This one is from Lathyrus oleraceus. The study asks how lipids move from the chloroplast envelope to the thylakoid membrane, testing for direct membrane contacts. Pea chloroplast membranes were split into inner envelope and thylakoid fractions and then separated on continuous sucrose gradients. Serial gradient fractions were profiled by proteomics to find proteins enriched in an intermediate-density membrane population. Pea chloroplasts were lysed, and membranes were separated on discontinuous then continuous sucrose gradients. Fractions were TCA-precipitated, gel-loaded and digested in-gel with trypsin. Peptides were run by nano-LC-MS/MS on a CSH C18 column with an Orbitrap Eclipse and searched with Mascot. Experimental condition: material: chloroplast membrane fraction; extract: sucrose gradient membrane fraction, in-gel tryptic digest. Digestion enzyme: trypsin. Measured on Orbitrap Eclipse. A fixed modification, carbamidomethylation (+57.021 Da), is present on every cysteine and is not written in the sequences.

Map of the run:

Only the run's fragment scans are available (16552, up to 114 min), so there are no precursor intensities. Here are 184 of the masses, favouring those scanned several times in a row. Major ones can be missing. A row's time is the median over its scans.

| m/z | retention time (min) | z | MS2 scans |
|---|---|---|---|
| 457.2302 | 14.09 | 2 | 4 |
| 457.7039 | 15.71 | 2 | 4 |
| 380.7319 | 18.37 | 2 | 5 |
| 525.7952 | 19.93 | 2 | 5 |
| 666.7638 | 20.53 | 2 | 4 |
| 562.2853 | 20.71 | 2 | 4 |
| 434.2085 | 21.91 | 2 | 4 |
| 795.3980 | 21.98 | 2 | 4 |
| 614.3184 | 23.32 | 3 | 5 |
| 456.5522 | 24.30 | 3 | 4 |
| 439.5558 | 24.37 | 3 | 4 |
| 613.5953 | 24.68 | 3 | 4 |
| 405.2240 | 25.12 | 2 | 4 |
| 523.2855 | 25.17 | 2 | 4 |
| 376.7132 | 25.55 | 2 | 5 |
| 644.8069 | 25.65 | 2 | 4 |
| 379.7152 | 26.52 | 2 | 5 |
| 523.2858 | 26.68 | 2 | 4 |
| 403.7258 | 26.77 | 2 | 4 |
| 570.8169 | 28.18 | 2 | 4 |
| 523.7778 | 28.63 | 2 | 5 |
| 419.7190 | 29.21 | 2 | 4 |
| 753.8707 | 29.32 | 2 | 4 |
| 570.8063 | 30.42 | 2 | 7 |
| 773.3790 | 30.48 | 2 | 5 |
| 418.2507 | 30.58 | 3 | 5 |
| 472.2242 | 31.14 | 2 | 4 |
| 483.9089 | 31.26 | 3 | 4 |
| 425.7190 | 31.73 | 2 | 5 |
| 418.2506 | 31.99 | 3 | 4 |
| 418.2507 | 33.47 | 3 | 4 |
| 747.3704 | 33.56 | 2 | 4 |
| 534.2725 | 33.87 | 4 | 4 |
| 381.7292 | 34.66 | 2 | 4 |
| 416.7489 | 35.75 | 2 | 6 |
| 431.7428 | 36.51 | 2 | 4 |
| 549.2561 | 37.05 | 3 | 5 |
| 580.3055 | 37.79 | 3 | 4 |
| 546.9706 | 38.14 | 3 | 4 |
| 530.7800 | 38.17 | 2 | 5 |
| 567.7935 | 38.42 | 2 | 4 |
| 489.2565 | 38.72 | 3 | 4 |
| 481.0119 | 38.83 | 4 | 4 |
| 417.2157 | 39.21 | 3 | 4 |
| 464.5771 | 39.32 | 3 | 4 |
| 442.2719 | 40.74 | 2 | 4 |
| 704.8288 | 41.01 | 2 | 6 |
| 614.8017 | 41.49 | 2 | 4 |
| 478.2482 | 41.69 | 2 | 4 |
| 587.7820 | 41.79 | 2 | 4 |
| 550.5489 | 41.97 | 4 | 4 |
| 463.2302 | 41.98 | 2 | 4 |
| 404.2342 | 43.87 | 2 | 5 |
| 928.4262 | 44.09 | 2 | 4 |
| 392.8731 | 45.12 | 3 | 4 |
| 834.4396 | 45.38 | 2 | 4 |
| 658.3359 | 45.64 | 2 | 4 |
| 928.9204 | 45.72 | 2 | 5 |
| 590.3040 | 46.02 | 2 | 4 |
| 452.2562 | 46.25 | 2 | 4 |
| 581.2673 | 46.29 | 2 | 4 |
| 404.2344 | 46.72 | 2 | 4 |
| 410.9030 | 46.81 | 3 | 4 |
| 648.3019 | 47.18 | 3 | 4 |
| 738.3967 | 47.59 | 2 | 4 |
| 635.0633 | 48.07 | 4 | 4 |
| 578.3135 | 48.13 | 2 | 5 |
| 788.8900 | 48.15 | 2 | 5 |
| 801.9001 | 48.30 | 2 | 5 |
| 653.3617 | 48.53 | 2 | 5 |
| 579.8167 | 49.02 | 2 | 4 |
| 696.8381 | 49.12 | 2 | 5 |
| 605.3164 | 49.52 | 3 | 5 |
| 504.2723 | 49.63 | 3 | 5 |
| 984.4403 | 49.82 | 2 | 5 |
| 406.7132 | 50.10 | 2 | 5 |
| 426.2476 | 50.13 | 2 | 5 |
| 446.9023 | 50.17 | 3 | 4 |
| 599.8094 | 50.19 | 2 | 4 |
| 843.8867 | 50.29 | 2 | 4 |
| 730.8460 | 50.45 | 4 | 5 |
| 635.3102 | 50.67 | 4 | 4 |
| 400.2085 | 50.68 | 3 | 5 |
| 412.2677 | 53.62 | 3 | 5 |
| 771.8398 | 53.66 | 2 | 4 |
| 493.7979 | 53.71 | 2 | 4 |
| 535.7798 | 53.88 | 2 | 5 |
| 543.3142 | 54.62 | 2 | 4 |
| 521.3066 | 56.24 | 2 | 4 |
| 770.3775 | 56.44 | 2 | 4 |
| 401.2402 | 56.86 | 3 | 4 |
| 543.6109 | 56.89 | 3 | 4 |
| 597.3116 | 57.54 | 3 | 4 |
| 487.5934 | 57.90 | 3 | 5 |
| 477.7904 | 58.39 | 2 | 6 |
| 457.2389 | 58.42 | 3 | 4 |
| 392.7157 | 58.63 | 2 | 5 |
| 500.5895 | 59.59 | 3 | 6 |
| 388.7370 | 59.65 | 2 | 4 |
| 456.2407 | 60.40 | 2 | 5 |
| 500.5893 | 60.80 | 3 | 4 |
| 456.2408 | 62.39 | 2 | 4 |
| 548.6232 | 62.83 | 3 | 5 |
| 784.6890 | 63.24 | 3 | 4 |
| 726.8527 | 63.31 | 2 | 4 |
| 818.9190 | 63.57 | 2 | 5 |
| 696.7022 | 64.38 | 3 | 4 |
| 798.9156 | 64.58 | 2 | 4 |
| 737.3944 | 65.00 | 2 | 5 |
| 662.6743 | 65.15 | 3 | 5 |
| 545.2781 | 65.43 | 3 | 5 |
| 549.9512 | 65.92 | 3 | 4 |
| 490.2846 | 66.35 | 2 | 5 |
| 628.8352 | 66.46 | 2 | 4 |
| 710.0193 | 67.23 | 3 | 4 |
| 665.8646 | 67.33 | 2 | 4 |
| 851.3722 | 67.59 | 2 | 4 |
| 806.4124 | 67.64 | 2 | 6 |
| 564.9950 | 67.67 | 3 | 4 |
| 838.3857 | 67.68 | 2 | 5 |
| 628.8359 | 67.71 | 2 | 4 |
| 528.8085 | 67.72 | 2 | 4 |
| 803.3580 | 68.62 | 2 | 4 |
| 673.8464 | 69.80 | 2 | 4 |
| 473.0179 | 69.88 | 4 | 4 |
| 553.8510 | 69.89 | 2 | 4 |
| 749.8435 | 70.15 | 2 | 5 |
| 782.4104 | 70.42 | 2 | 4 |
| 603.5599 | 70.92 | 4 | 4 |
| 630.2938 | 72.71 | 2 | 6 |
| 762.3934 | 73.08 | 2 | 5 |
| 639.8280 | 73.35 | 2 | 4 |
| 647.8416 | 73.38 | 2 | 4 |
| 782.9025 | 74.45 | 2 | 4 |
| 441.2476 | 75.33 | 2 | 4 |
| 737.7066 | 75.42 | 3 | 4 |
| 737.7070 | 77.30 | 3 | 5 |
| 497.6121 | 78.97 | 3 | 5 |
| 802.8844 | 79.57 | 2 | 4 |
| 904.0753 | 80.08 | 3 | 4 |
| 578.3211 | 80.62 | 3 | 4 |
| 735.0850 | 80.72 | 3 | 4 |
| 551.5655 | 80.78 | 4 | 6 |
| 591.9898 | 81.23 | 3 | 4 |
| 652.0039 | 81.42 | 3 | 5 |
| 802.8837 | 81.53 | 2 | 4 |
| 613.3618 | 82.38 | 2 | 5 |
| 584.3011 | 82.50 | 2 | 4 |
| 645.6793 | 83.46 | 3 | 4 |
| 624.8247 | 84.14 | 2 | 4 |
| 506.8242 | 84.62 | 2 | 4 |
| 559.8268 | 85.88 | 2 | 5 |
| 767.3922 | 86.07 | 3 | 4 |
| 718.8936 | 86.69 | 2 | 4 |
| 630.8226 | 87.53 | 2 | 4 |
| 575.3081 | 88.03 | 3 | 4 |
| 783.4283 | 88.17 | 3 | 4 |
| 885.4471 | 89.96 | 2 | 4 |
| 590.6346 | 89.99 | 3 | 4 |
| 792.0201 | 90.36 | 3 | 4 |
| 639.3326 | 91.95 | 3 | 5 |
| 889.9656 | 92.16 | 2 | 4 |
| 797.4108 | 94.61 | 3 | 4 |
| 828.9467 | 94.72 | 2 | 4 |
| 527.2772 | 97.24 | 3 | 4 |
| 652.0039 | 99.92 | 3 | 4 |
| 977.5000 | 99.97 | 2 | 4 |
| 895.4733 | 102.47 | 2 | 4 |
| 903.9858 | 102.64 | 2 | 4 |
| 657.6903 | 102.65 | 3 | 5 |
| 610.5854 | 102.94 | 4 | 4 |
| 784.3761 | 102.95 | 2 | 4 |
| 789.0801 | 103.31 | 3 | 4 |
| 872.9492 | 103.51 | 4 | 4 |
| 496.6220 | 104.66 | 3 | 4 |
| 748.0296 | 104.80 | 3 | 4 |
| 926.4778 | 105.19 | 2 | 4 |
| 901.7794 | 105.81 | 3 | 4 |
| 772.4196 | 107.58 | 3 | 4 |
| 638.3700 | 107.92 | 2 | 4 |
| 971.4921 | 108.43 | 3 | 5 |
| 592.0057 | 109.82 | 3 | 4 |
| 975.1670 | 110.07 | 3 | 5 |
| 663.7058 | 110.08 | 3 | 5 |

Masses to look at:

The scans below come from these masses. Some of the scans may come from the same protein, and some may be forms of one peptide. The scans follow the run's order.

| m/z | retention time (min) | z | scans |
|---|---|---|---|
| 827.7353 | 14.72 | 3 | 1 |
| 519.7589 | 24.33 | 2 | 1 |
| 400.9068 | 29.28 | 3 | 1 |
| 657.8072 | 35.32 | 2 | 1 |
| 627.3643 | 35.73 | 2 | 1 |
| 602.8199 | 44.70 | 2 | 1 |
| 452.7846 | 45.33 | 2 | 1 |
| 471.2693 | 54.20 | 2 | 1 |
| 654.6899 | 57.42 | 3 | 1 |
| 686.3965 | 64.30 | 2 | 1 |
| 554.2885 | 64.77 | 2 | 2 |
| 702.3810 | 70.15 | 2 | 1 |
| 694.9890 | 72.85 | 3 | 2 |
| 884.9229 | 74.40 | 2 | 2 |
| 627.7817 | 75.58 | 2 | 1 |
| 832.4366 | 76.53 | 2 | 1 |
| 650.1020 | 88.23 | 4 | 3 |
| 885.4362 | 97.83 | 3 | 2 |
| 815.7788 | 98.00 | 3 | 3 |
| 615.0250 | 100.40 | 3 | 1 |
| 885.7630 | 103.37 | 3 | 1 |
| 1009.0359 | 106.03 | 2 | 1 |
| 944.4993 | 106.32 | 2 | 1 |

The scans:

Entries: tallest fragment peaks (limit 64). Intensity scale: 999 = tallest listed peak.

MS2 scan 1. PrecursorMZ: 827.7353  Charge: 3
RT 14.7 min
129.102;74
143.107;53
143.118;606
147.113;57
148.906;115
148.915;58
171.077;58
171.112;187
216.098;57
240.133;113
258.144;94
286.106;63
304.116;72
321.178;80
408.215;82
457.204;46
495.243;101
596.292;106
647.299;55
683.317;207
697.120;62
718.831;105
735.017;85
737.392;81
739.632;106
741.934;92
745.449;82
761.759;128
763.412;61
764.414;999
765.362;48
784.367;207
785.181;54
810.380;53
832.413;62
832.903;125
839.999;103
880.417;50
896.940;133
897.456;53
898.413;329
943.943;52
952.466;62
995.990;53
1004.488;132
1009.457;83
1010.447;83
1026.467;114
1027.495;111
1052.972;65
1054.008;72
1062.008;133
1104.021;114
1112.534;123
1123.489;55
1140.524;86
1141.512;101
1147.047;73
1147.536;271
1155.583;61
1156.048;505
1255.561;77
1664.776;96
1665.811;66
What each peak is: -
Candidate sequences: not identified

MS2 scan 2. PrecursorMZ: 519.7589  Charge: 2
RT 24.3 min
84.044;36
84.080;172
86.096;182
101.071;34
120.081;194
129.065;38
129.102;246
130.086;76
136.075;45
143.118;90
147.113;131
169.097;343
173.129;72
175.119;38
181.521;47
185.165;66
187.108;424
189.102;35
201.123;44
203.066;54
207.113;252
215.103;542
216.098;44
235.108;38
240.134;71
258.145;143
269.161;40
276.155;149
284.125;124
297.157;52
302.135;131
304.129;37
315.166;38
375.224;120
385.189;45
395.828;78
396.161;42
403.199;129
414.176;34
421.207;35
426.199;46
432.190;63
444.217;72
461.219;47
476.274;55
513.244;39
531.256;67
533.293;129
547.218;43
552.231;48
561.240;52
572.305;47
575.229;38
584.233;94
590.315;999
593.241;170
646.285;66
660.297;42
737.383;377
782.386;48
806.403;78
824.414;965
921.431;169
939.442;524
What each peak is: 147.113 is y1; 276.155 is y2; 375.224 is y3; 476.274 is y4; 533.293 is y5; 590.315 is y6; 737.383 is y7; 824.414 is y8; 939.442 is y9; 215.103 is b2; 302.135 is b3; 129.102 is y1-H2O; 130.086 is y1-NH3; 258.145 is y2-H2O; 572.305 is y6-H2O; 806.403 is y8-H2O; 921.431 is y9-H2O; 461.219 is y9-H2O^2; 284.125 is b3-H2O; 646.285 is b7-H2O; 187.108 is a2; 173.129 is TV-CO internal; 201.123 is TV internal; 203.066 is DS internal; 207.113 is SF-CO internal; 216.098 is GGT internal; 235.108 is SF internal; 315.166 is GGTV internal; 84.044 is imm(E-H2O); 84.080 is imm(K-NH3); 120.081 is imm(F)
Candidate sequences:
1) VDSFGGTVEK (prob. 0.99)

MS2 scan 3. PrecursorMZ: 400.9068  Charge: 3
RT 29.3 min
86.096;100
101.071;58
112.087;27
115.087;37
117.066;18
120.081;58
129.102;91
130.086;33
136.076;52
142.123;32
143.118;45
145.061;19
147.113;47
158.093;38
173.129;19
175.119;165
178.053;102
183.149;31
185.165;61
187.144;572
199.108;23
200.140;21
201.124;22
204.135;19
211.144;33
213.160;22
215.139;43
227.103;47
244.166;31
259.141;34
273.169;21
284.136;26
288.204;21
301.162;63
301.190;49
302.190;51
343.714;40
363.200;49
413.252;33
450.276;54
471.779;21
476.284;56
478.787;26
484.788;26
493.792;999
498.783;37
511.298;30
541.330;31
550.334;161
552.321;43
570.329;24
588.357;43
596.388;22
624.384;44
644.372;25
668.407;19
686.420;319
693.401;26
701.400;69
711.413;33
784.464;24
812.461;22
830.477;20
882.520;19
What each peak is: 175.119 is y1; 363.200 is y3; 476.284 is y4; 686.420 is y6; 343.714 is y6^2; 450.276 is y8^2; 493.792 is y9^2; 550.334 is y10^2; 215.139 is b2; 158.093 is y1-NH3; 259.141 is y2-NH3; 668.407 is y6-H2O; 413.252 is y7-NH3^2; 882.520 is y8-NH3; 484.788 is y9-H2O^2; 541.330 is y10-H2O^2; 187.144 is a2; 117.066 is SG-CO internal; 145.061 is SG internal; 173.129 is LS-CO internal; 183.149 is PL-CO internal; 201.124 is LS internal; 211.144 is PL internal; 301.162 is SGR internal; 86.096 is imm(L/I); 112.087 is imm(R-NH3)
Candidate sequences:
1) TLSGRPLLSTR (prob. 0.99)

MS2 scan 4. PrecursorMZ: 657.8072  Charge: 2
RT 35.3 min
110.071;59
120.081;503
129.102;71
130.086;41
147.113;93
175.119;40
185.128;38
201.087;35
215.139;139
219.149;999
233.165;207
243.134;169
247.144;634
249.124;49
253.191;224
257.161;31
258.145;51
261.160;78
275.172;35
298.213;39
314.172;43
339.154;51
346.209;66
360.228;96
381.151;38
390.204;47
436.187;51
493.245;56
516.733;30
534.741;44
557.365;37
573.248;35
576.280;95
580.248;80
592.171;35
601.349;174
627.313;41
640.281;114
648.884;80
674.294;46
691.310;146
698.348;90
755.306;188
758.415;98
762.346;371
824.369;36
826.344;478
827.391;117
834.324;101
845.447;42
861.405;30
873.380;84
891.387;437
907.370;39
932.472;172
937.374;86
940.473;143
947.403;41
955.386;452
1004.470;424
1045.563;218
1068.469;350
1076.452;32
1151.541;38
What each peak is: 147.113 is y1; 275.172 is y2; 346.209 is y3; 493.245 is y4; 640.281 is y5; 755.306 is y6; 826.344 is y7; 955.386 is y8; 1068.469 is y9; 534.741 is y9^2; 247.144 is b2; 360.228 is b3; 129.102 is y1-H2O; 130.086 is y1-NH3; 257.161 is y2-H2O; 258.145 is y2-NH3; 576.280 is y5-CH4SO; 691.310 is y6-CH4SO; 762.346 is y7-CH4SO; 891.387 is y8-CH4SO; 937.374 is y8-H2O; 1004.470 is y9-CH4SO; 1151.541 is y10-CH4SO; 219.149 is a2; 201.087 is EA internal; 215.139 is LE-CO internal; 233.165 is FL-CO internal; 243.134 is LE internal; 261.160 is FL internal; 314.172 is LEA internal; 390.204 is FLE internal; 120.081 is imm(F)
Candidate sequences:
1) VFLEADM[Oxidation]M[Oxidation]AQK (prob. 0.99)

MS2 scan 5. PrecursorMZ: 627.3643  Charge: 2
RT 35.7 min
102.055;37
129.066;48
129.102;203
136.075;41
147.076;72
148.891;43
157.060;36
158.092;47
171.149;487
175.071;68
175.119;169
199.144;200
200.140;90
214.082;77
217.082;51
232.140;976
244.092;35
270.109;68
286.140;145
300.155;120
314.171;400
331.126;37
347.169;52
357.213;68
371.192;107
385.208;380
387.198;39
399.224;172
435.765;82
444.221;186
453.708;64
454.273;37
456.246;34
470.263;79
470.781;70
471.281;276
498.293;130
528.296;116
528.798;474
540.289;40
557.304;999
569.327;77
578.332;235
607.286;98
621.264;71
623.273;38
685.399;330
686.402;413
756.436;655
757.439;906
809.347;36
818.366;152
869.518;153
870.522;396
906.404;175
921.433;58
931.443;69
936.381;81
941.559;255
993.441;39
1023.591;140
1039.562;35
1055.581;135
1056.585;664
What each peak is: 175.119 is y1; 232.140 is y2; 347.169 is y3; 557.304 is y5; 685.399 is y6; 756.436 is y7; 869.518 is y8; 470.781 is y9^2; 1055.581 is y10; 528.296 is y10^2; 199.144 is b2; 314.171 is b3; 385.208 is b4; 498.293 is b5; 569.327 is b6; 158.092 is y1-NH3; 171.149 is a2; 357.213 is a4; 200.140 is AK internal; 286.140 is VN[Deamidated]A internal; 300.155 is N[Deamidated]AL internal; 371.192 is N[Deamidated]ALA internal; 399.224 is VN[Deamidated]AL internal
Candidate sequences:
1) VVN[Deamidated]ALAKPIDGR (prob. 0.99)

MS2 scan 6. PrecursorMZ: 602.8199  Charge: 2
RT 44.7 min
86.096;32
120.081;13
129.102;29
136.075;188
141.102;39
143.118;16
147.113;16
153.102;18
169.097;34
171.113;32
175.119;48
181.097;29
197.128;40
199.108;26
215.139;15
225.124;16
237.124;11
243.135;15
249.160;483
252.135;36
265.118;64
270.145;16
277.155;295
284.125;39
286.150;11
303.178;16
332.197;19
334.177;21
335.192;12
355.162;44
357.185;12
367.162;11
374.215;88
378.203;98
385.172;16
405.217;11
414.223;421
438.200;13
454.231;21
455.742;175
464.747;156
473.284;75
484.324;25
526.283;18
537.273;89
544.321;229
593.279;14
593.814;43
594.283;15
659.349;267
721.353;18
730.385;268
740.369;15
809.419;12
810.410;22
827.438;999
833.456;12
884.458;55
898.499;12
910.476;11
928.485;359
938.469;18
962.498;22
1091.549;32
What each peak is: 175.119 is y1; 303.178 is y2; 374.215 is y3; 473.284 is y4; 544.321 is y5; 659.349 is y6; 730.385 is y7; 827.438 is y8; 414.223 is y8^2; 928.485 is y9; 464.747 is y9^2; 1091.549 is y10; 277.155 is b2; 378.203 is b3; 286.150 is y2-NH3; 357.185 is y3-NH3; 810.410 is y8-NH3; 405.217 is y8-H2O^2; 910.476 is y9-H2O; 455.742 is y9-H2O^2; 537.273 is y10-H2O^2; 884.458 is b9-H2O; 249.160 is a2; 593.814 is p-H2O^2; 141.102 is PA-CO internal; 143.118 is AV-CO internal; 169.097 is PA internal; 171.113 is AV internal; 181.097 is TP-H2O internal; 199.108 is TP internal; 237.124 is YT-CO internal; 252.135 is TPA-H2O internal; 265.118 is YT internal; 270.145 is TPA internal; 284.125 is PAD internal; 355.162 is PADA internal; 385.172 is TPAD internal; 454.231 is PADAV internal; 86.096 is imm(L/I); 136.075 is imm(Y)
Candidate sequences:
1) LYTPADAVAQR (prob. 0.99)

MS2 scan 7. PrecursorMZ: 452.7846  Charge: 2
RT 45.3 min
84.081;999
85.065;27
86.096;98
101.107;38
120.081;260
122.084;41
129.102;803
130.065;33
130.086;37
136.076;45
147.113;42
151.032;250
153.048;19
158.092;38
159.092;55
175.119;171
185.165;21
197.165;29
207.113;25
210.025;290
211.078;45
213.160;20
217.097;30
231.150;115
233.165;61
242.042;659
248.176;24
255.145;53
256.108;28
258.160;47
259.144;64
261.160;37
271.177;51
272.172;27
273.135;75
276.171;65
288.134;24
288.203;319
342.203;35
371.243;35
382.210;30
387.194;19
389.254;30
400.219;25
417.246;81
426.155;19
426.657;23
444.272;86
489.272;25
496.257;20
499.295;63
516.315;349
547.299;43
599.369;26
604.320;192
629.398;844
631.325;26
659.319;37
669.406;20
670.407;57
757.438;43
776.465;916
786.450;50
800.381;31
What each peak is: 175.119 is y1; 288.203 is y2; 417.246 is y3; 516.315 is y4; 629.398 is y5; 776.465 is y6; 276.171 is b2; 389.254 is b3; 158.092 is y1-NH3; 271.177 is y2-NH3; 400.219 is y3-NH3; 258.160 is b2-H2O; 259.144 is b2-NH3; 371.243 is b3-H2O; 101.107 is a1; 248.176 is a2; 444.272 is p-NH3^2; 185.165 is IV-CO internal; 213.160 is IV internal; 233.165 is FI-CO internal; 261.160 is FI internal; 342.203 is IVE internal; 489.272 is FIVE internal; 84.081 is imm(K-NH3); 86.096 is imm(L/I); 120.081 is imm(F)
Candidate sequences:
1) KFIVELR (prob. 0.99)

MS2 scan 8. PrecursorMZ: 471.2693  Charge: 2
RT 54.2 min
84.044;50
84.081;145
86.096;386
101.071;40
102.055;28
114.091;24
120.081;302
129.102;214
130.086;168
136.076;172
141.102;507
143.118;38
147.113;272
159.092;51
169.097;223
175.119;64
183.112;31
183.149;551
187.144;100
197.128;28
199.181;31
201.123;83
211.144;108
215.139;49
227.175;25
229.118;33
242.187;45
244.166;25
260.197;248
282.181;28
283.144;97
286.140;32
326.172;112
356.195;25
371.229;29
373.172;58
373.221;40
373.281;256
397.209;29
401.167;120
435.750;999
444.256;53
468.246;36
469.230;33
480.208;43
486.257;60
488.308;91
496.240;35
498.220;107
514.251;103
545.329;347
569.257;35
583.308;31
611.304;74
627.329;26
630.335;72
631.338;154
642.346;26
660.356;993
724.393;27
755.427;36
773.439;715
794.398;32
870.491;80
What each peak is: 147.113 is y1; 260.197 is y2; 373.281 is y3; 286.140 is b3; 569.257 is b6; 129.102 is y1-H2O; 130.086 is y1-NH3; 242.187 is y2-H2O; 84.044 is imm(E-H2O); 84.081 is imm(K-NH3); 86.096 is imm(L/I); 102.055 is imm(E)
Candidate sequences:
1) TPSGEPLLK (prob. 0.45)
2) something unlisted (prob. 0.55)

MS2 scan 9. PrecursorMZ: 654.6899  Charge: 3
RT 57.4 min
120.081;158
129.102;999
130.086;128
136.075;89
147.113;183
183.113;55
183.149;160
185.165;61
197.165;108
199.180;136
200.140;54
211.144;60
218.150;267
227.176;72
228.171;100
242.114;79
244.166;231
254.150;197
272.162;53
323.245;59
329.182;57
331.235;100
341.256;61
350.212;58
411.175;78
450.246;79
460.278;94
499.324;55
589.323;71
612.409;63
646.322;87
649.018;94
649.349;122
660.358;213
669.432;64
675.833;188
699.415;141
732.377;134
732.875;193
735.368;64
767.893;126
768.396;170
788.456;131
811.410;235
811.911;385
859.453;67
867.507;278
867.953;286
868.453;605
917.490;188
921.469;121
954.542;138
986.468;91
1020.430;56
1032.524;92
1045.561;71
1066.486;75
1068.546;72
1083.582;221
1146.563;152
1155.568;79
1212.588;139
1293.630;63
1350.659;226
What each peak is: 147.113 is y1; 218.150 is y2; 331.235 is y3; 460.278 is y4; 589.323 is y5; 660.358 is y6; 788.456 is y7; 917.490 is y8; 1032.524 is y9; 1146.563 is y10; 1293.630 is y11; 1350.659 is y12; 675.833 is y12^2; 732.377 is y13^2; 767.893 is y14^2; 811.410 is y15^2; 867.953 is y16^2; 228.171 is b2; 341.256 is b3; 499.324 is b5; 612.409 is b6; 669.432 is b7; 1045.561 is b10; 129.102 is y1-H2O; 130.086 is y1-NH3; 200.140 is y2-H2O; 450.246 is y8-H2O^2; 211.144 is b2-NH3; 323.245 is b3-H2O; 649.018 is p-NH3^3; 254.150 is LSA-H2O internal; 272.162 is LSA internal; 329.182 is EKA internal; 120.081 is imm(F); 649.349 is p-NH3^3 isotope; 732.875 is y13^2 isotope; 768.396 is y14^2 isotope; 811.911 is y15^2 isotope
Candidate sequences:
1) KVLSALGFNDEKAEEIAK (prob. 0.99)

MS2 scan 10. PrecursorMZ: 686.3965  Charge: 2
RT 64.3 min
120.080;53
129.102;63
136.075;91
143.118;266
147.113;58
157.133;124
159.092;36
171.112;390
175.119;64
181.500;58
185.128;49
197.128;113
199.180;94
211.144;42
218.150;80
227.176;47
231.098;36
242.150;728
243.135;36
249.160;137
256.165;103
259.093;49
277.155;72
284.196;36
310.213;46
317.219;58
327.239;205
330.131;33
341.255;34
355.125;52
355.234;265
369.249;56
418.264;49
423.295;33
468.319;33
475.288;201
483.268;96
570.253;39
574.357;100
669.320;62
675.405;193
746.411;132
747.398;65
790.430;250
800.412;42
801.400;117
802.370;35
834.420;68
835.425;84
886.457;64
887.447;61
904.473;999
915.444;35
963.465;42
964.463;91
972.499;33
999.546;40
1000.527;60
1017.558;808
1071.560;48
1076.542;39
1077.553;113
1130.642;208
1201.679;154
What each peak is: 147.113 is y1; 218.150 is y2; 317.219 is y3; 418.264 is y4; 475.288 is y5; 574.357 is y6; 675.405 is y7; 790.430 is y8; 904.473 is y9; 1017.558 is y10; 1130.642 is y11; 1201.679 is y12; 171.112 is b2; 242.150 is b3; 355.234 is b4; 468.319 is b5; 129.102 is y1-H2O; 886.457 is y9-H2O; 887.447 is y9-NH3; 999.546 is y10-H2O; 1000.527 is y10-NH3; 143.118 is a2; 327.239 is a4; 157.133 is AL-CO internal; 185.128 is AL internal; 199.180 is LI-CO internal; 227.176 is LI internal; 256.165 is AAL internal; 369.249 is AALI internal
Candidate sequences:
1) VAALINDTVGTVAK (prob. 0.99)

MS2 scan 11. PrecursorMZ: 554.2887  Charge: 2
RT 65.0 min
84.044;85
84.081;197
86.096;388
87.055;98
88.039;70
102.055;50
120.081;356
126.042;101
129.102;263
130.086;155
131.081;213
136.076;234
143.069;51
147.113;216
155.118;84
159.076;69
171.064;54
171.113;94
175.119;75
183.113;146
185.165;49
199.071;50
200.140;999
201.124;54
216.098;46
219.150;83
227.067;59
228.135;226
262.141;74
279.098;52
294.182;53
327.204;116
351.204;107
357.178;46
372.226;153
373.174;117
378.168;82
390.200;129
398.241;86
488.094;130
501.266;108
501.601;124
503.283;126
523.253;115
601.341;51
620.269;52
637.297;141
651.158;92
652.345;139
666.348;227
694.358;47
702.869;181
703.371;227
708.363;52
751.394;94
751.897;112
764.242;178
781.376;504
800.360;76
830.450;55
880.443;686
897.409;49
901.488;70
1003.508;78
What each peak is: 147.113 is y1; 262.141 is y2; 390.200 is y3; 503.283 is y4; 666.348 is y5; 781.376 is y6; 880.443 is y7; 228.135 is b2; 327.204 is b3; 129.102 is y1-H2O; 130.086 is y1-NH3; 373.174 is y3-NH3; 87.055 is a1; 200.140 is a2; 279.098 is DY internal; 357.178 is LQD internal; 378.168 is VDY internal; 84.044 is imm(Q-NH3); 84.081 is imm(K-NH3); 86.096 is imm(L/I); 88.039 is imm(D); 136.076 is imm(Y)
Candidate sequences:
1) NLVDYLQDK (prob. 0.99)

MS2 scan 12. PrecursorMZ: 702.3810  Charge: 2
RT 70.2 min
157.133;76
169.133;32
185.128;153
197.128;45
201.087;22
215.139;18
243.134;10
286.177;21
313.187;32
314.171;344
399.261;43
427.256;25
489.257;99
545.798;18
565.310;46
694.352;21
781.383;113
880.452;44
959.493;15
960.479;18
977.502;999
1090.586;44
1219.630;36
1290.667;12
What each peak is: 565.310 is y5; 694.352 is y6; 781.383 is y7; 880.452 is y8; 977.502 is y9; 489.257 is y9^2; 1090.586 is y10; 545.798 is y10^2; 1219.630 is y11; 1290.667 is y12; 185.128 is b2; 314.171 is b3; 427.256 is b4; 959.493 is y9-H2O; 960.479 is y9-NH3; 157.133 is a2; 286.177 is a3; 399.261 is a4; 169.133 is PV-CO internal; 197.128 is PV internal; 201.087 is AQ[Deamidated] internal; 215.139 is Q[Deamidated]I-CO internal; 243.134 is Q[Deamidated]I internal
Candidate sequences:
1) IAQ[Deamidated]IPVSEGYLGR (prob. 0.99)

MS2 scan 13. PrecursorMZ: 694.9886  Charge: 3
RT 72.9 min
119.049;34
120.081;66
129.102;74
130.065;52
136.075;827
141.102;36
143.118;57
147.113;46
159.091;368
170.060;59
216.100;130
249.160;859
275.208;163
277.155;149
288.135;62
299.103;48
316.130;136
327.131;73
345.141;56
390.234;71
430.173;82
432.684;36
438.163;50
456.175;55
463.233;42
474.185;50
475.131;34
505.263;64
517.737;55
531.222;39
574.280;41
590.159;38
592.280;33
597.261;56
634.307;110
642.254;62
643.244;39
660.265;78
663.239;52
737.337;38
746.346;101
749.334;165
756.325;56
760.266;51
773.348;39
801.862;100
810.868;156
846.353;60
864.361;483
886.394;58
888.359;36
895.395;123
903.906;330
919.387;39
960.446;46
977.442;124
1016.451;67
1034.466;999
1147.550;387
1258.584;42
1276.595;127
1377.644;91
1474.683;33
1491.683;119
What each peak is: 147.113 is y1; 275.208 is y2; 390.234 is y3; 505.263 is y4; 634.307 is y5; 749.334 is y6; 864.361 is y7; 432.684 is y7^2; 977.442 is y8; 1034.466 is y9; 517.737 is y9^2; 1147.550 is y10; 574.280 is y10^2; 1276.595 is y11; 1377.644 is y12; 1491.683 is y13; 746.346 is y13^2; 810.868 is y14^2; 903.906 is y15^2; 960.446 is y16^2; 277.155 is b2; 463.233 is b3; 592.280 is b4; 129.102 is y1-H2O; 846.353 is y7-H2O; 1016.451 is y9-H2O; 1258.584 is y11-H2O; 737.337 is y13-H2O^2; 801.862 is y14-H2O^2; 895.395 is y15-NH3^2; 919.387 is b7-NH3; 249.160 is a2; 216.100 is NT internal; 288.135 is WE-CO internal; 316.130 is WE internal; 327.131 is ENT-H2O internal; 345.141 is ENT internal; 430.173 is WEN internal; 474.185 is ENTE internal; 475.131 is DDED internal; 531.222 is WENT internal; 136.075 is imm(Y); 159.091 is imm(W)
Candidate sequences:
1) YLWENTEIGIDDEDDKK (prob. 0.99)

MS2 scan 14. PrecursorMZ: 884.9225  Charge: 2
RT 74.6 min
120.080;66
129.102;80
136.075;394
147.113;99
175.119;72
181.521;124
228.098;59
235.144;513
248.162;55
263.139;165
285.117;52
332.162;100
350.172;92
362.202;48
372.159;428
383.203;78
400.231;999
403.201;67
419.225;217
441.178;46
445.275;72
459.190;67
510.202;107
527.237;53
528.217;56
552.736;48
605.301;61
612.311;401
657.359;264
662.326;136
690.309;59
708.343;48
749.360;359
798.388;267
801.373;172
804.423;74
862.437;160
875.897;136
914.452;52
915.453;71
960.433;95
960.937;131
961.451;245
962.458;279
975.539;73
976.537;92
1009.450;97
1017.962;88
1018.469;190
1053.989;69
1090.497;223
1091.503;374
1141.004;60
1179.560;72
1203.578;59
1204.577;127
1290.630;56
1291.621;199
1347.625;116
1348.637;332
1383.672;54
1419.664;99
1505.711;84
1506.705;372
What each peak is: -
Candidate sequences: no confident match

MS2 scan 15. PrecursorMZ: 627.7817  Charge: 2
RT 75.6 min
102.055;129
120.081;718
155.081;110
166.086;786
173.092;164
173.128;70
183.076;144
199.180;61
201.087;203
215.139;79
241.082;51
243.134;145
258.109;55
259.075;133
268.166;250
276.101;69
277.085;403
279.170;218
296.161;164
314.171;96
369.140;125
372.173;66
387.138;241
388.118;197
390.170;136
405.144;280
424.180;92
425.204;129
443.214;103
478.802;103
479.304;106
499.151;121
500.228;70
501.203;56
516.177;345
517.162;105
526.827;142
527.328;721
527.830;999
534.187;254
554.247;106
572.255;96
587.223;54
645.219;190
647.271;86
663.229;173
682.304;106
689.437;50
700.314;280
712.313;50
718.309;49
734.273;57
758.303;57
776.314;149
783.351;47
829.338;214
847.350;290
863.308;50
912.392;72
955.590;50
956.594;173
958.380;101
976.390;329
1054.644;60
What each peak is: 166.086 is y1; 279.170 is y2; 201.087 is b2; 314.171 is b3; 443.214 is b4; 572.255 is b5; 700.314 is b6; 847.350 is b7; 976.390 is b8; 183.076 is b2-H2O; 296.161 is b3-H2O; 425.204 is b4-H2O; 554.247 is b5-H2O; 682.304 is b6-H2O; 783.351 is b7-CH4SO; 829.338 is b7-H2O; 912.392 is b8-CH4SO; 958.380 is b8-H2O; 102.055 is a1; 173.092 is a2; 390.170 is M[Oxidation]EL internal; 405.144 is EQM[Oxidation] internal; 534.187 is Q[Deamidated]EQM[Oxidation] internal; 120.081 is imm(F)
Candidate sequences:
1) EAIQ[Deamidated]EQM[Oxidation]ELF (prob. 0.99)

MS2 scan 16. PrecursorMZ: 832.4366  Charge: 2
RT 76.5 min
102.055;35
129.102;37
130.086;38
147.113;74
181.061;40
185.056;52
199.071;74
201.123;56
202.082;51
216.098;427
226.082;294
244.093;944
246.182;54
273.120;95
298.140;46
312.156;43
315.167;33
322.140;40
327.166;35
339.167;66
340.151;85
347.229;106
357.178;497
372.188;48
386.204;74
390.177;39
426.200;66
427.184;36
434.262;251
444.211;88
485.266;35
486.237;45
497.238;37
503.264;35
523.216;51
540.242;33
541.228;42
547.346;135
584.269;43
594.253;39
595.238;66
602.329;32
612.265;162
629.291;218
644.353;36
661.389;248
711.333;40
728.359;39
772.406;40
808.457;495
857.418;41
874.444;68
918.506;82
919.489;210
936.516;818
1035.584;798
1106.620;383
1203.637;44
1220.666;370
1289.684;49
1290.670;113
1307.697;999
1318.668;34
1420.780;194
What each peak is: 147.113 is y1; 246.182 is y2; 347.229 is y3; 434.262 is y4; 547.346 is y5; 661.389 is y6; 808.457 is y7; 936.516 is y8; 1035.584 is y9; 1106.620 is y10; 1220.666 is y11; 1307.697 is y12; 1420.780 is y13; 244.093 is b2; 357.178 is b3; 444.211 is b4; 629.291 is b6; 728.359 is b7; 129.102 is y1-H2O; 130.086 is y1-NH3; 918.506 is y8-H2O; 919.489 is y8-NH3; 1203.637 is y11-NH3; 602.329 is y11-NH3^2; 1289.684 is y12-H2O; 1290.670 is y12-NH3; 226.082 is b2-H2O; 339.167 is b3-H2O; 340.151 is b3-NH3; 426.200 is b4-H2O; 427.184 is b4-NH3; 540.242 is b5-H2O; 541.228 is b5-NH3; 612.265 is b6-NH3; 711.333 is b7-NH3; 216.098 is a2; 201.123 is IS internal; 202.082 is SN internal; 273.120 is SNA internal; 315.167 is ISN internal; 372.188 is SNAV internal; 386.204 is ISNA internal; 390.177 is QFN internal; 503.264 is QFNL internal; 102.055 is imm(E)
Candidate sequences:
1) NEISNAVQFNLSTVK (prob. 0.99)

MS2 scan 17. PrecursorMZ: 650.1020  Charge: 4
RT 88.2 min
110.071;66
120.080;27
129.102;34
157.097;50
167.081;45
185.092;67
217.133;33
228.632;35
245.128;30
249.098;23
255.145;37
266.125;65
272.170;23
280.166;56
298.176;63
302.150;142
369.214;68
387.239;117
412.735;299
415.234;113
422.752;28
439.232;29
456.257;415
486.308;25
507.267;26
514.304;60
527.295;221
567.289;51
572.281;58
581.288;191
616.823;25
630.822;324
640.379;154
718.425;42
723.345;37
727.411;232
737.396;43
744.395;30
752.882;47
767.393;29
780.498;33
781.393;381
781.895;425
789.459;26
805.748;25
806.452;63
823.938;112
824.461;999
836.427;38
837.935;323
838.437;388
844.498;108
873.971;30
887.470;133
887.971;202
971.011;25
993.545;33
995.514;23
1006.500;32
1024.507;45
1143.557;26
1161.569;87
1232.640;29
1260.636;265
What each peak is: 272.170 is y2; 456.257 is y4; 228.632 is y4^2; 527.295 is y5; 640.379 is y6; 727.411 is y7; 824.461 is y8; 412.735 is y8^2; 266.125 is b2; 507.267 is b4; 723.345 is b6; 836.427 is b7; 1024.507 is b9; 1161.569 is b10; 581.288 is b10^2; 1260.636 is b11; 630.822 is b11^2; 752.882 is b13^2; 781.393 is b14^2; 837.935 is b15^2; 887.470 is b16^2; 255.145 is y2-NH3; 439.232 is y4-NH3; 806.452 is y8-H2O; 993.545 is y19-H2O^2; 249.098 is b2-NH3; 1006.500 is b9-H2O; 1143.557 is b10-H2O; 572.281 is b10-H2O^2; 1232.640 is a11; 157.097 is PS-CO internal; 167.081 is PS-H2O internal; 185.092 is PS internal; 217.133 is PF-CO internal; 245.128 is PF internal; 280.166 is PSL-H2O internal; 298.176 is PSL internal; 302.150 is PFG internal; 369.214 is PSLA internal; 415.234 is PFGI internal; 514.304 is PFGIV internal; 110.071 is imm(H); 120.080 is imm(F); 781.895 is b14^2 isotope; 838.437 is b15^2 isotope; 887.971 is b16^2 isotope
Candidate sequences:
1) HQQLSELTSHVPFGIVPSLAPSPR (prob. 0.99)

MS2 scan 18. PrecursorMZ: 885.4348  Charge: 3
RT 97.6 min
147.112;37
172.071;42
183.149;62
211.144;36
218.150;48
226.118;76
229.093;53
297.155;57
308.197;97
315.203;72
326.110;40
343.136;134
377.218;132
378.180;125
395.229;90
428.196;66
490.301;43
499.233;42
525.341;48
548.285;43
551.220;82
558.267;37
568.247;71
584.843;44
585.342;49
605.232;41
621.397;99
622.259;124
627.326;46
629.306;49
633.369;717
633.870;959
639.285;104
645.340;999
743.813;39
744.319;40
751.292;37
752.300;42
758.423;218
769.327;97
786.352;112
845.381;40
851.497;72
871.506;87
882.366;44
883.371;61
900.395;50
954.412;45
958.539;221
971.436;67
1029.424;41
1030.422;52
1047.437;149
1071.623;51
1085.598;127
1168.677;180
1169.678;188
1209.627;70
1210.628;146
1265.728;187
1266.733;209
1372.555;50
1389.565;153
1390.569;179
What each peak is: 147.112 is y1; 218.150 is y2; 378.180 is y3; 548.285 is y5; 645.340 is y6; 758.423 is y7; 871.506 is y8; 958.539 is y9; 1071.623 is y10; 1168.677 is y11; 584.843 is y11^2; 1265.728 is y12; 633.369 is y12^2; 172.071 is b2; 229.093 is b3; 343.136 is b4; 568.247 is b6; 639.285 is b7; 786.352 is b8; 900.395 is b9; 971.436 is b10; 1389.565 is b14; 326.110 is b4-NH3; 551.220 is b6-NH3; 622.259 is b7-NH3; 769.327 is b8-NH3; 883.371 is b9-NH3; 954.412 is b10-NH3; 183.149 is PL-CO internal; 211.144 is PL internal; 226.118 is PQ internal; 297.155 is PQA internal; 308.197 is PPL internal; 395.229 is PPLS internal; 428.196 is PGLC internal; 499.233 is PGLCA internal; 558.267 is PQAFN internal; 621.397 is PPLSLL internal; 629.306 is PQAFNA internal; 585.342 is y11^2 isotope; 633.870 is y12^2 isotope; 1169.678 is y11 isotope; 1266.733 is y12 isotope; 1390.569 is b14 isotope
Candidate sequences:
1) NGGNPQAFNATDSDPPLSLLPGLCAK (prob. 0.99)

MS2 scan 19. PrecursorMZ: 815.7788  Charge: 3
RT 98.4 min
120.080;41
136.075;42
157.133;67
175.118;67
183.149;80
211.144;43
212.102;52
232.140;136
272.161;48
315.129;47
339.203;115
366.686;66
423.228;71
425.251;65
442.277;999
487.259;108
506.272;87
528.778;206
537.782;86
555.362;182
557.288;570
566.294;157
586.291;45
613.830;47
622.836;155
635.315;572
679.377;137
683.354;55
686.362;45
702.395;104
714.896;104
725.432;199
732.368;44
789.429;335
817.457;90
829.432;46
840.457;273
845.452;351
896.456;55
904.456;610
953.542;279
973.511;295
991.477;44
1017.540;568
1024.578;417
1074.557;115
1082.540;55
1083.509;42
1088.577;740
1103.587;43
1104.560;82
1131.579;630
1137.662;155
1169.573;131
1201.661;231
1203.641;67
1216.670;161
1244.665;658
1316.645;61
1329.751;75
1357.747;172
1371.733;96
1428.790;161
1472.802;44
What each peak is: 175.118 is y1; 232.140 is y2; 442.277 is y4; 555.362 is y5; 702.395 is y6; 789.429 is y7; 904.456 is y8; 1017.540 is y9; 1088.577 is y10; 1201.661 is y11; 1472.802 is y14; 506.272 is b4; 635.315 is b5; 732.368 is b6; 366.686 is b6^2; 845.452 is b7; 423.228 is b7^2; 973.511 is b8; 487.259 is b8^2; 1074.557 is b9; 537.782 is b9^2; 1131.579 is b10; 566.294 is b10^2; 1244.665 is b11; 622.836 is b11^2; 1357.747 is b12; 679.377 is b12^2; 1428.790 is b13; 714.896 is b13^2; 425.251 is y4-NH3; 725.432 is y7-CH4SO; 840.457 is y8-CH4SO; 953.542 is y9-CH4SO; 1024.578 is y10-CH4SO; 1137.662 is y11-CH4SO; 528.778 is b9-H2O^2; 557.288 is b10-H2O^2; 613.830 is b11-H2O^2; 817.457 is a7; 1103.587 is a10; 1216.670 is a11; 1329.751 is a12; 183.149 is PL-CO internal; 211.144 is PL internal; 272.161 is TGL internal; 339.203 is PLQ internal; 136.075 is imm(Y)
Candidate sequences:
1) RSVYEPLQTGLIAIDSM[Oxidation]IPIGR (prob. 0.99)

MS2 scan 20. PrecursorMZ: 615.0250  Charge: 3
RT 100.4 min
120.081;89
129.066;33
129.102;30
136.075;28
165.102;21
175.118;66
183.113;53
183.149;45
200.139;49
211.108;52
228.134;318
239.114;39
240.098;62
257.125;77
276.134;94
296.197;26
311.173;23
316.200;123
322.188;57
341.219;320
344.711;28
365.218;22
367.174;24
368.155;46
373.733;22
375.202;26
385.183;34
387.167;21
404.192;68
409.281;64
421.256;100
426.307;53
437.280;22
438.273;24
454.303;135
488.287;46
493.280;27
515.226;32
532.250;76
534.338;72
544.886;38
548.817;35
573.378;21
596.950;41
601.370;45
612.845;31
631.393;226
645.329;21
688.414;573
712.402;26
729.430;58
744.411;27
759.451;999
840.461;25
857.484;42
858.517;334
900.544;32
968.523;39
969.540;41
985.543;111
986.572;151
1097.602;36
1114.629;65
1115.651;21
What each peak is: 175.118 is y1; 322.188 is y2; 421.256 is y3; 534.338 is y4; 631.393 is y5; 316.200 is y5^2; 688.414 is y6; 344.711 is y6^2; 759.451 is y7; 858.517 is y8; 986.572 is y9; 1114.629 is y10; 228.134 is b2; 341.219 is b3; 454.303 is b4; 601.370 is b5; 729.430 is b6; 857.484 is b7; 985.543 is b8; 1097.602 is y10-NH3; 211.108 is b2-NH3; 437.280 is b4-NH3; 712.402 is b6-NH3; 840.461 is b7-NH3; 968.523 is b8-NH3; 200.139 is a2; 426.307 is a4; 573.378 is a5; 129.066 is AG internal; 257.125 is QQ internal; 276.134 is FQ internal; 385.183 is QQQ internal; 404.192 is FQQ internal; 488.287 is NLIF internal; 532.250 is FQQQ internal; 120.081 is imm(F)
Candidate sequences:
1) LNLIFQQQVAGPIVFR (prob. 0.99)

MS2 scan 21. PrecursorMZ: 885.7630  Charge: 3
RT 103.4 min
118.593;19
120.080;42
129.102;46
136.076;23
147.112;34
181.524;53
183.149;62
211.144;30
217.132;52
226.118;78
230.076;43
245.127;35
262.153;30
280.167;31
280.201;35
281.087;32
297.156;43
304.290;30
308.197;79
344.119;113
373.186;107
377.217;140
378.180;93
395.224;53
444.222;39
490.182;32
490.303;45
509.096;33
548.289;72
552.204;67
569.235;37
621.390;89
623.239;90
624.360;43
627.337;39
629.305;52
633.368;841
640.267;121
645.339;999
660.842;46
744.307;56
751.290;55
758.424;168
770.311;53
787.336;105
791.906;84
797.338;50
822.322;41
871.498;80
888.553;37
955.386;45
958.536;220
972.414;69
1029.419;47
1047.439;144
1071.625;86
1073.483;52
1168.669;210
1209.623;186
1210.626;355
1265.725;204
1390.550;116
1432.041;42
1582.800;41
Relative to scan 18, this peptide measures about 0.98 Da heavier. Recurring here: that scan's y6, y7, y8, y9, y10, y11, y12 and y12^2. Shifted by that mass: that scan's b3 to 230.076, b4 to 344.119, b6 to 569.235, b7 to 640.267, b8 to 787.336.
What each peak is: 147.112 is y1; 378.180 is y3; 548.289 is y5; 645.339 is y6; 758.424 is y7; 871.498 is y8; 958.536 is y9; 1071.625 is y10; 1168.669 is y11; 1265.725 is y12; 633.368 is y12^2; 1582.800 is y15; 791.906 is y15^2; 230.076 is b3; 344.119 is b4; 569.235 is b6; 640.267 is b7; 787.336 is b8; 972.414 is b10; 1390.550 is b14; 129.102 is y1-H2O; 624.360 is y12-H2O^2; 552.204 is b6-NH3; 623.239 is b7-NH3; 770.311 is b8-NH3; 955.386 is b10-NH3; 183.149 is PL-CO internal; 211.144 is PL internal; 226.118 is PQ internal; 297.156 is PQA internal; 308.197 is PPL internal; 444.222 is PQAF internal; 629.305 is PQAFNA internal; 120.080 is imm(F)
Candidate sequences:
1) N[Deamidated]GGNPQAFNATDSDPPLSLLPGLCAK (prob. 0.80)
2) NGGN[Deamidated]PQAFNATDSDPPLSLLPGLCAK (prob. 0.05)
3) something unlisted (prob. 0.15)

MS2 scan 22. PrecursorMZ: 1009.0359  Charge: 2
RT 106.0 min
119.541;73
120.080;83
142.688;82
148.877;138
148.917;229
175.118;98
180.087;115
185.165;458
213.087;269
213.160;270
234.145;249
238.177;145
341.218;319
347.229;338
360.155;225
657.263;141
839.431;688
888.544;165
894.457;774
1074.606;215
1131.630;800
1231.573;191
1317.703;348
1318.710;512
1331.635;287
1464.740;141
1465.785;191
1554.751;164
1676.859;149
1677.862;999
What each peak is: 234.145 is y2; 347.229 is y3; 888.544 is y8; 1074.606 is y10; 1131.630 is y11; 1317.703 is y12; 1676.859 is y15; 213.160 is b2; 341.218 is b3; 894.457 is y16-NH3^2; 1554.751 is b14-NH3; 185.165 is a2; 213.087 is PD internal; 360.155 is PDF internal; 120.080 is imm(F); 1318.710 is y12 isotope
Candidate sequences:
1) IVQPDFWGGESELLVLSK (prob. 0.90)

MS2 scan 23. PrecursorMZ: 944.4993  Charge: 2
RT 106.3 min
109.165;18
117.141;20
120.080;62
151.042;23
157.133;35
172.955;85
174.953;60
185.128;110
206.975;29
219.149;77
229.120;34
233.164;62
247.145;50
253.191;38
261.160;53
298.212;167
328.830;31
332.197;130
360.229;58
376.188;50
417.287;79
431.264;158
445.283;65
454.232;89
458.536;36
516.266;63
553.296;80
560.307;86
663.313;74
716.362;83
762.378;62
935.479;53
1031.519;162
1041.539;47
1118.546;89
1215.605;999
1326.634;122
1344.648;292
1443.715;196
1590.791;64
What each peak is: 454.232 is y4; 553.296 is y5; 716.362 is y6; 1031.519 is y9; 516.266 is y9^2; 1118.546 is y10; 1215.605 is y11; 1344.648 is y12; 1443.715 is y13; 1590.791 is y14; 185.128 is b2; 298.212 is b3; 445.283 is b4; 1326.634 is y12-H2O; 157.133 is a2; 417.287 is a4; 935.479 is p-H2O^2; 219.149 is FV-CO internal; 229.120 is VE internal; 233.164 is LF-CO internal; 247.145 is FV internal; 261.160 is LF internal; 332.197 is ALF internal; 360.229 is LFV internal; 376.188 is FVE internal; 431.264 is ALFV internal; 663.313 is PSPFAY internal; 120.080 is imm(F)
Candidate sequences:
1) IALFVEPSPFAYVSGYK (prob. 0.99)

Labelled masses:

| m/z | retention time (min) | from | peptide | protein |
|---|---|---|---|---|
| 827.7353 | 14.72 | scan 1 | unknown | - |
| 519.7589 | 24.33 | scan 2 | VDSFGGTVEK | DUF1350 domain-containing protein (A0A9D5A5H3) |
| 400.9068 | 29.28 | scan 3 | TLSGRPLLSTR | S1 motif domain-containing protein (A0A9D4WEK3) |
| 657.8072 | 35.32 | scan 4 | VFLEADM[Oxidation]M[Oxidation]AQK | S1 motif domain-containing protein (A0A9D4WEK3) |
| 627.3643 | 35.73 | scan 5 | VVN[Deamidated]ALAKPIDGR | atpA |
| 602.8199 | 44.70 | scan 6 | LYTPADAVAQR | DUF1350 domain-containing protein (A0A9D5A5H3) |
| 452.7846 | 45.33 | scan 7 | KFIVELR | atpA |
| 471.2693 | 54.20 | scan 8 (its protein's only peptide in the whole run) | TPSGEPLLK (only a guess) | TF-B3 domain-containing protein (A0A9D4W0G9), if the peptide is right (rests on one peptide) |
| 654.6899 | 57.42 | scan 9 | KVLSALGFNDEKAEEIAK | Clp R domain-containing protein (A0A9D5BJT6) |
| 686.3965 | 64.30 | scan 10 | VAALINDTVGTVAK | Phosphotransferase (A0A9D4YPW2) |
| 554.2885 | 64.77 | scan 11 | NLVDYLQDK | 60S ribosomal protein L12 (A0A9D5BEX2) |
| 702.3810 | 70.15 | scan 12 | IAQ[Deamidated]IPVSEGYLGR | atpA |
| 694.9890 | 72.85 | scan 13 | YLWENTEIGIDDEDDKK | Protein TRIGALACTOSYLDIACYLGLYCEROL 4, chloroplastic (A0A9D5AVA2) |
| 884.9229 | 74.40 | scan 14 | unknown | - |
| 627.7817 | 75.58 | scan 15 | EAIQ[Deamidated]EQM[Oxidation]ELF | atpA |
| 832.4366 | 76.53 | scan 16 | NEISNAVQFNLSTVK | Protein TRIGALACTOSYLDIACYLGLYCEROL 4, chloroplastic (A0A9D5AVA2) |
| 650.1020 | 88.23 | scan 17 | HQQLSELTSHVPFGIVPSLAPSPR | Protein TRIGALACTOSYLDIACYLGLYCEROL 4, chloroplastic (A0A9D5AVA2) |
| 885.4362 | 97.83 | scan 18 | NGGNPQAFNATDSDPPLSLLPGLCAK | Protein TRIGALACTOSYLDIACYLGLYCEROL 4, chloroplastic (A0A9D5AVA2) |
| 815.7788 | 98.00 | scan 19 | RSVYEPLQTGLIAIDSM[Oxidation]IPIGR | atpA |
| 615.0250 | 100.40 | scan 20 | LNLIFQQQVAGPIVFR | Protein TRIGALACTOSYLDIACYLGLYCEROL 4, chloroplastic (A0A9D5AVA2) |
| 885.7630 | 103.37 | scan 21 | N[Deamidated]GGNPQAFNATDSDPPLSLLPGLCAK (site uncertain) | Protein TRIGALACTOSYLDIACYLGLYCEROL 4, chloroplastic (A0A9D5AVA2) |
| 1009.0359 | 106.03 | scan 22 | IVQPDFWGGESELLVLSK | Ubiquitin thioesterase OTU (A0A9D5A1K7) |
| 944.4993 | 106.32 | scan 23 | IALFVEPSPFAYVSGYK | Sulfoquinovosyl transferase sqd2 (A0A9D4XY39) |

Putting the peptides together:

- Scans 2 and 6: 2 peptides of DUF1350 domain-containing protein (KIW84_060653, A0A9D5A5H3). These scans cover residues 339-348 and 370-380 of its 405 residues.
- Scans 3 and 4: 2 peptides of S1 motif domain-containing protein (KIW84_065128, A0A9D4WEK3). These scans cover residues 286-296 and 478-488 of its 529 residues.
- Scans 5, 7, 12, 15 and 19: 5 peptides of ATP synthase subunit alpha, chloroplastic (atpA, P08215). These scans cover residues 95-119, 141-162, 456-462 and 492-501 of its 501 residues.
- Scans 13, 16, 17, 18, 20 and 21: 5 peptides of Protein TRIGALACTOSYLDIACYLGLYCEROL 4, chloroplastic (KIW84_046252, A0A9D5AVA2). These scans cover residues 48-71, 110-124, 226-251, 261-277 and 395-410 of its 467 residues.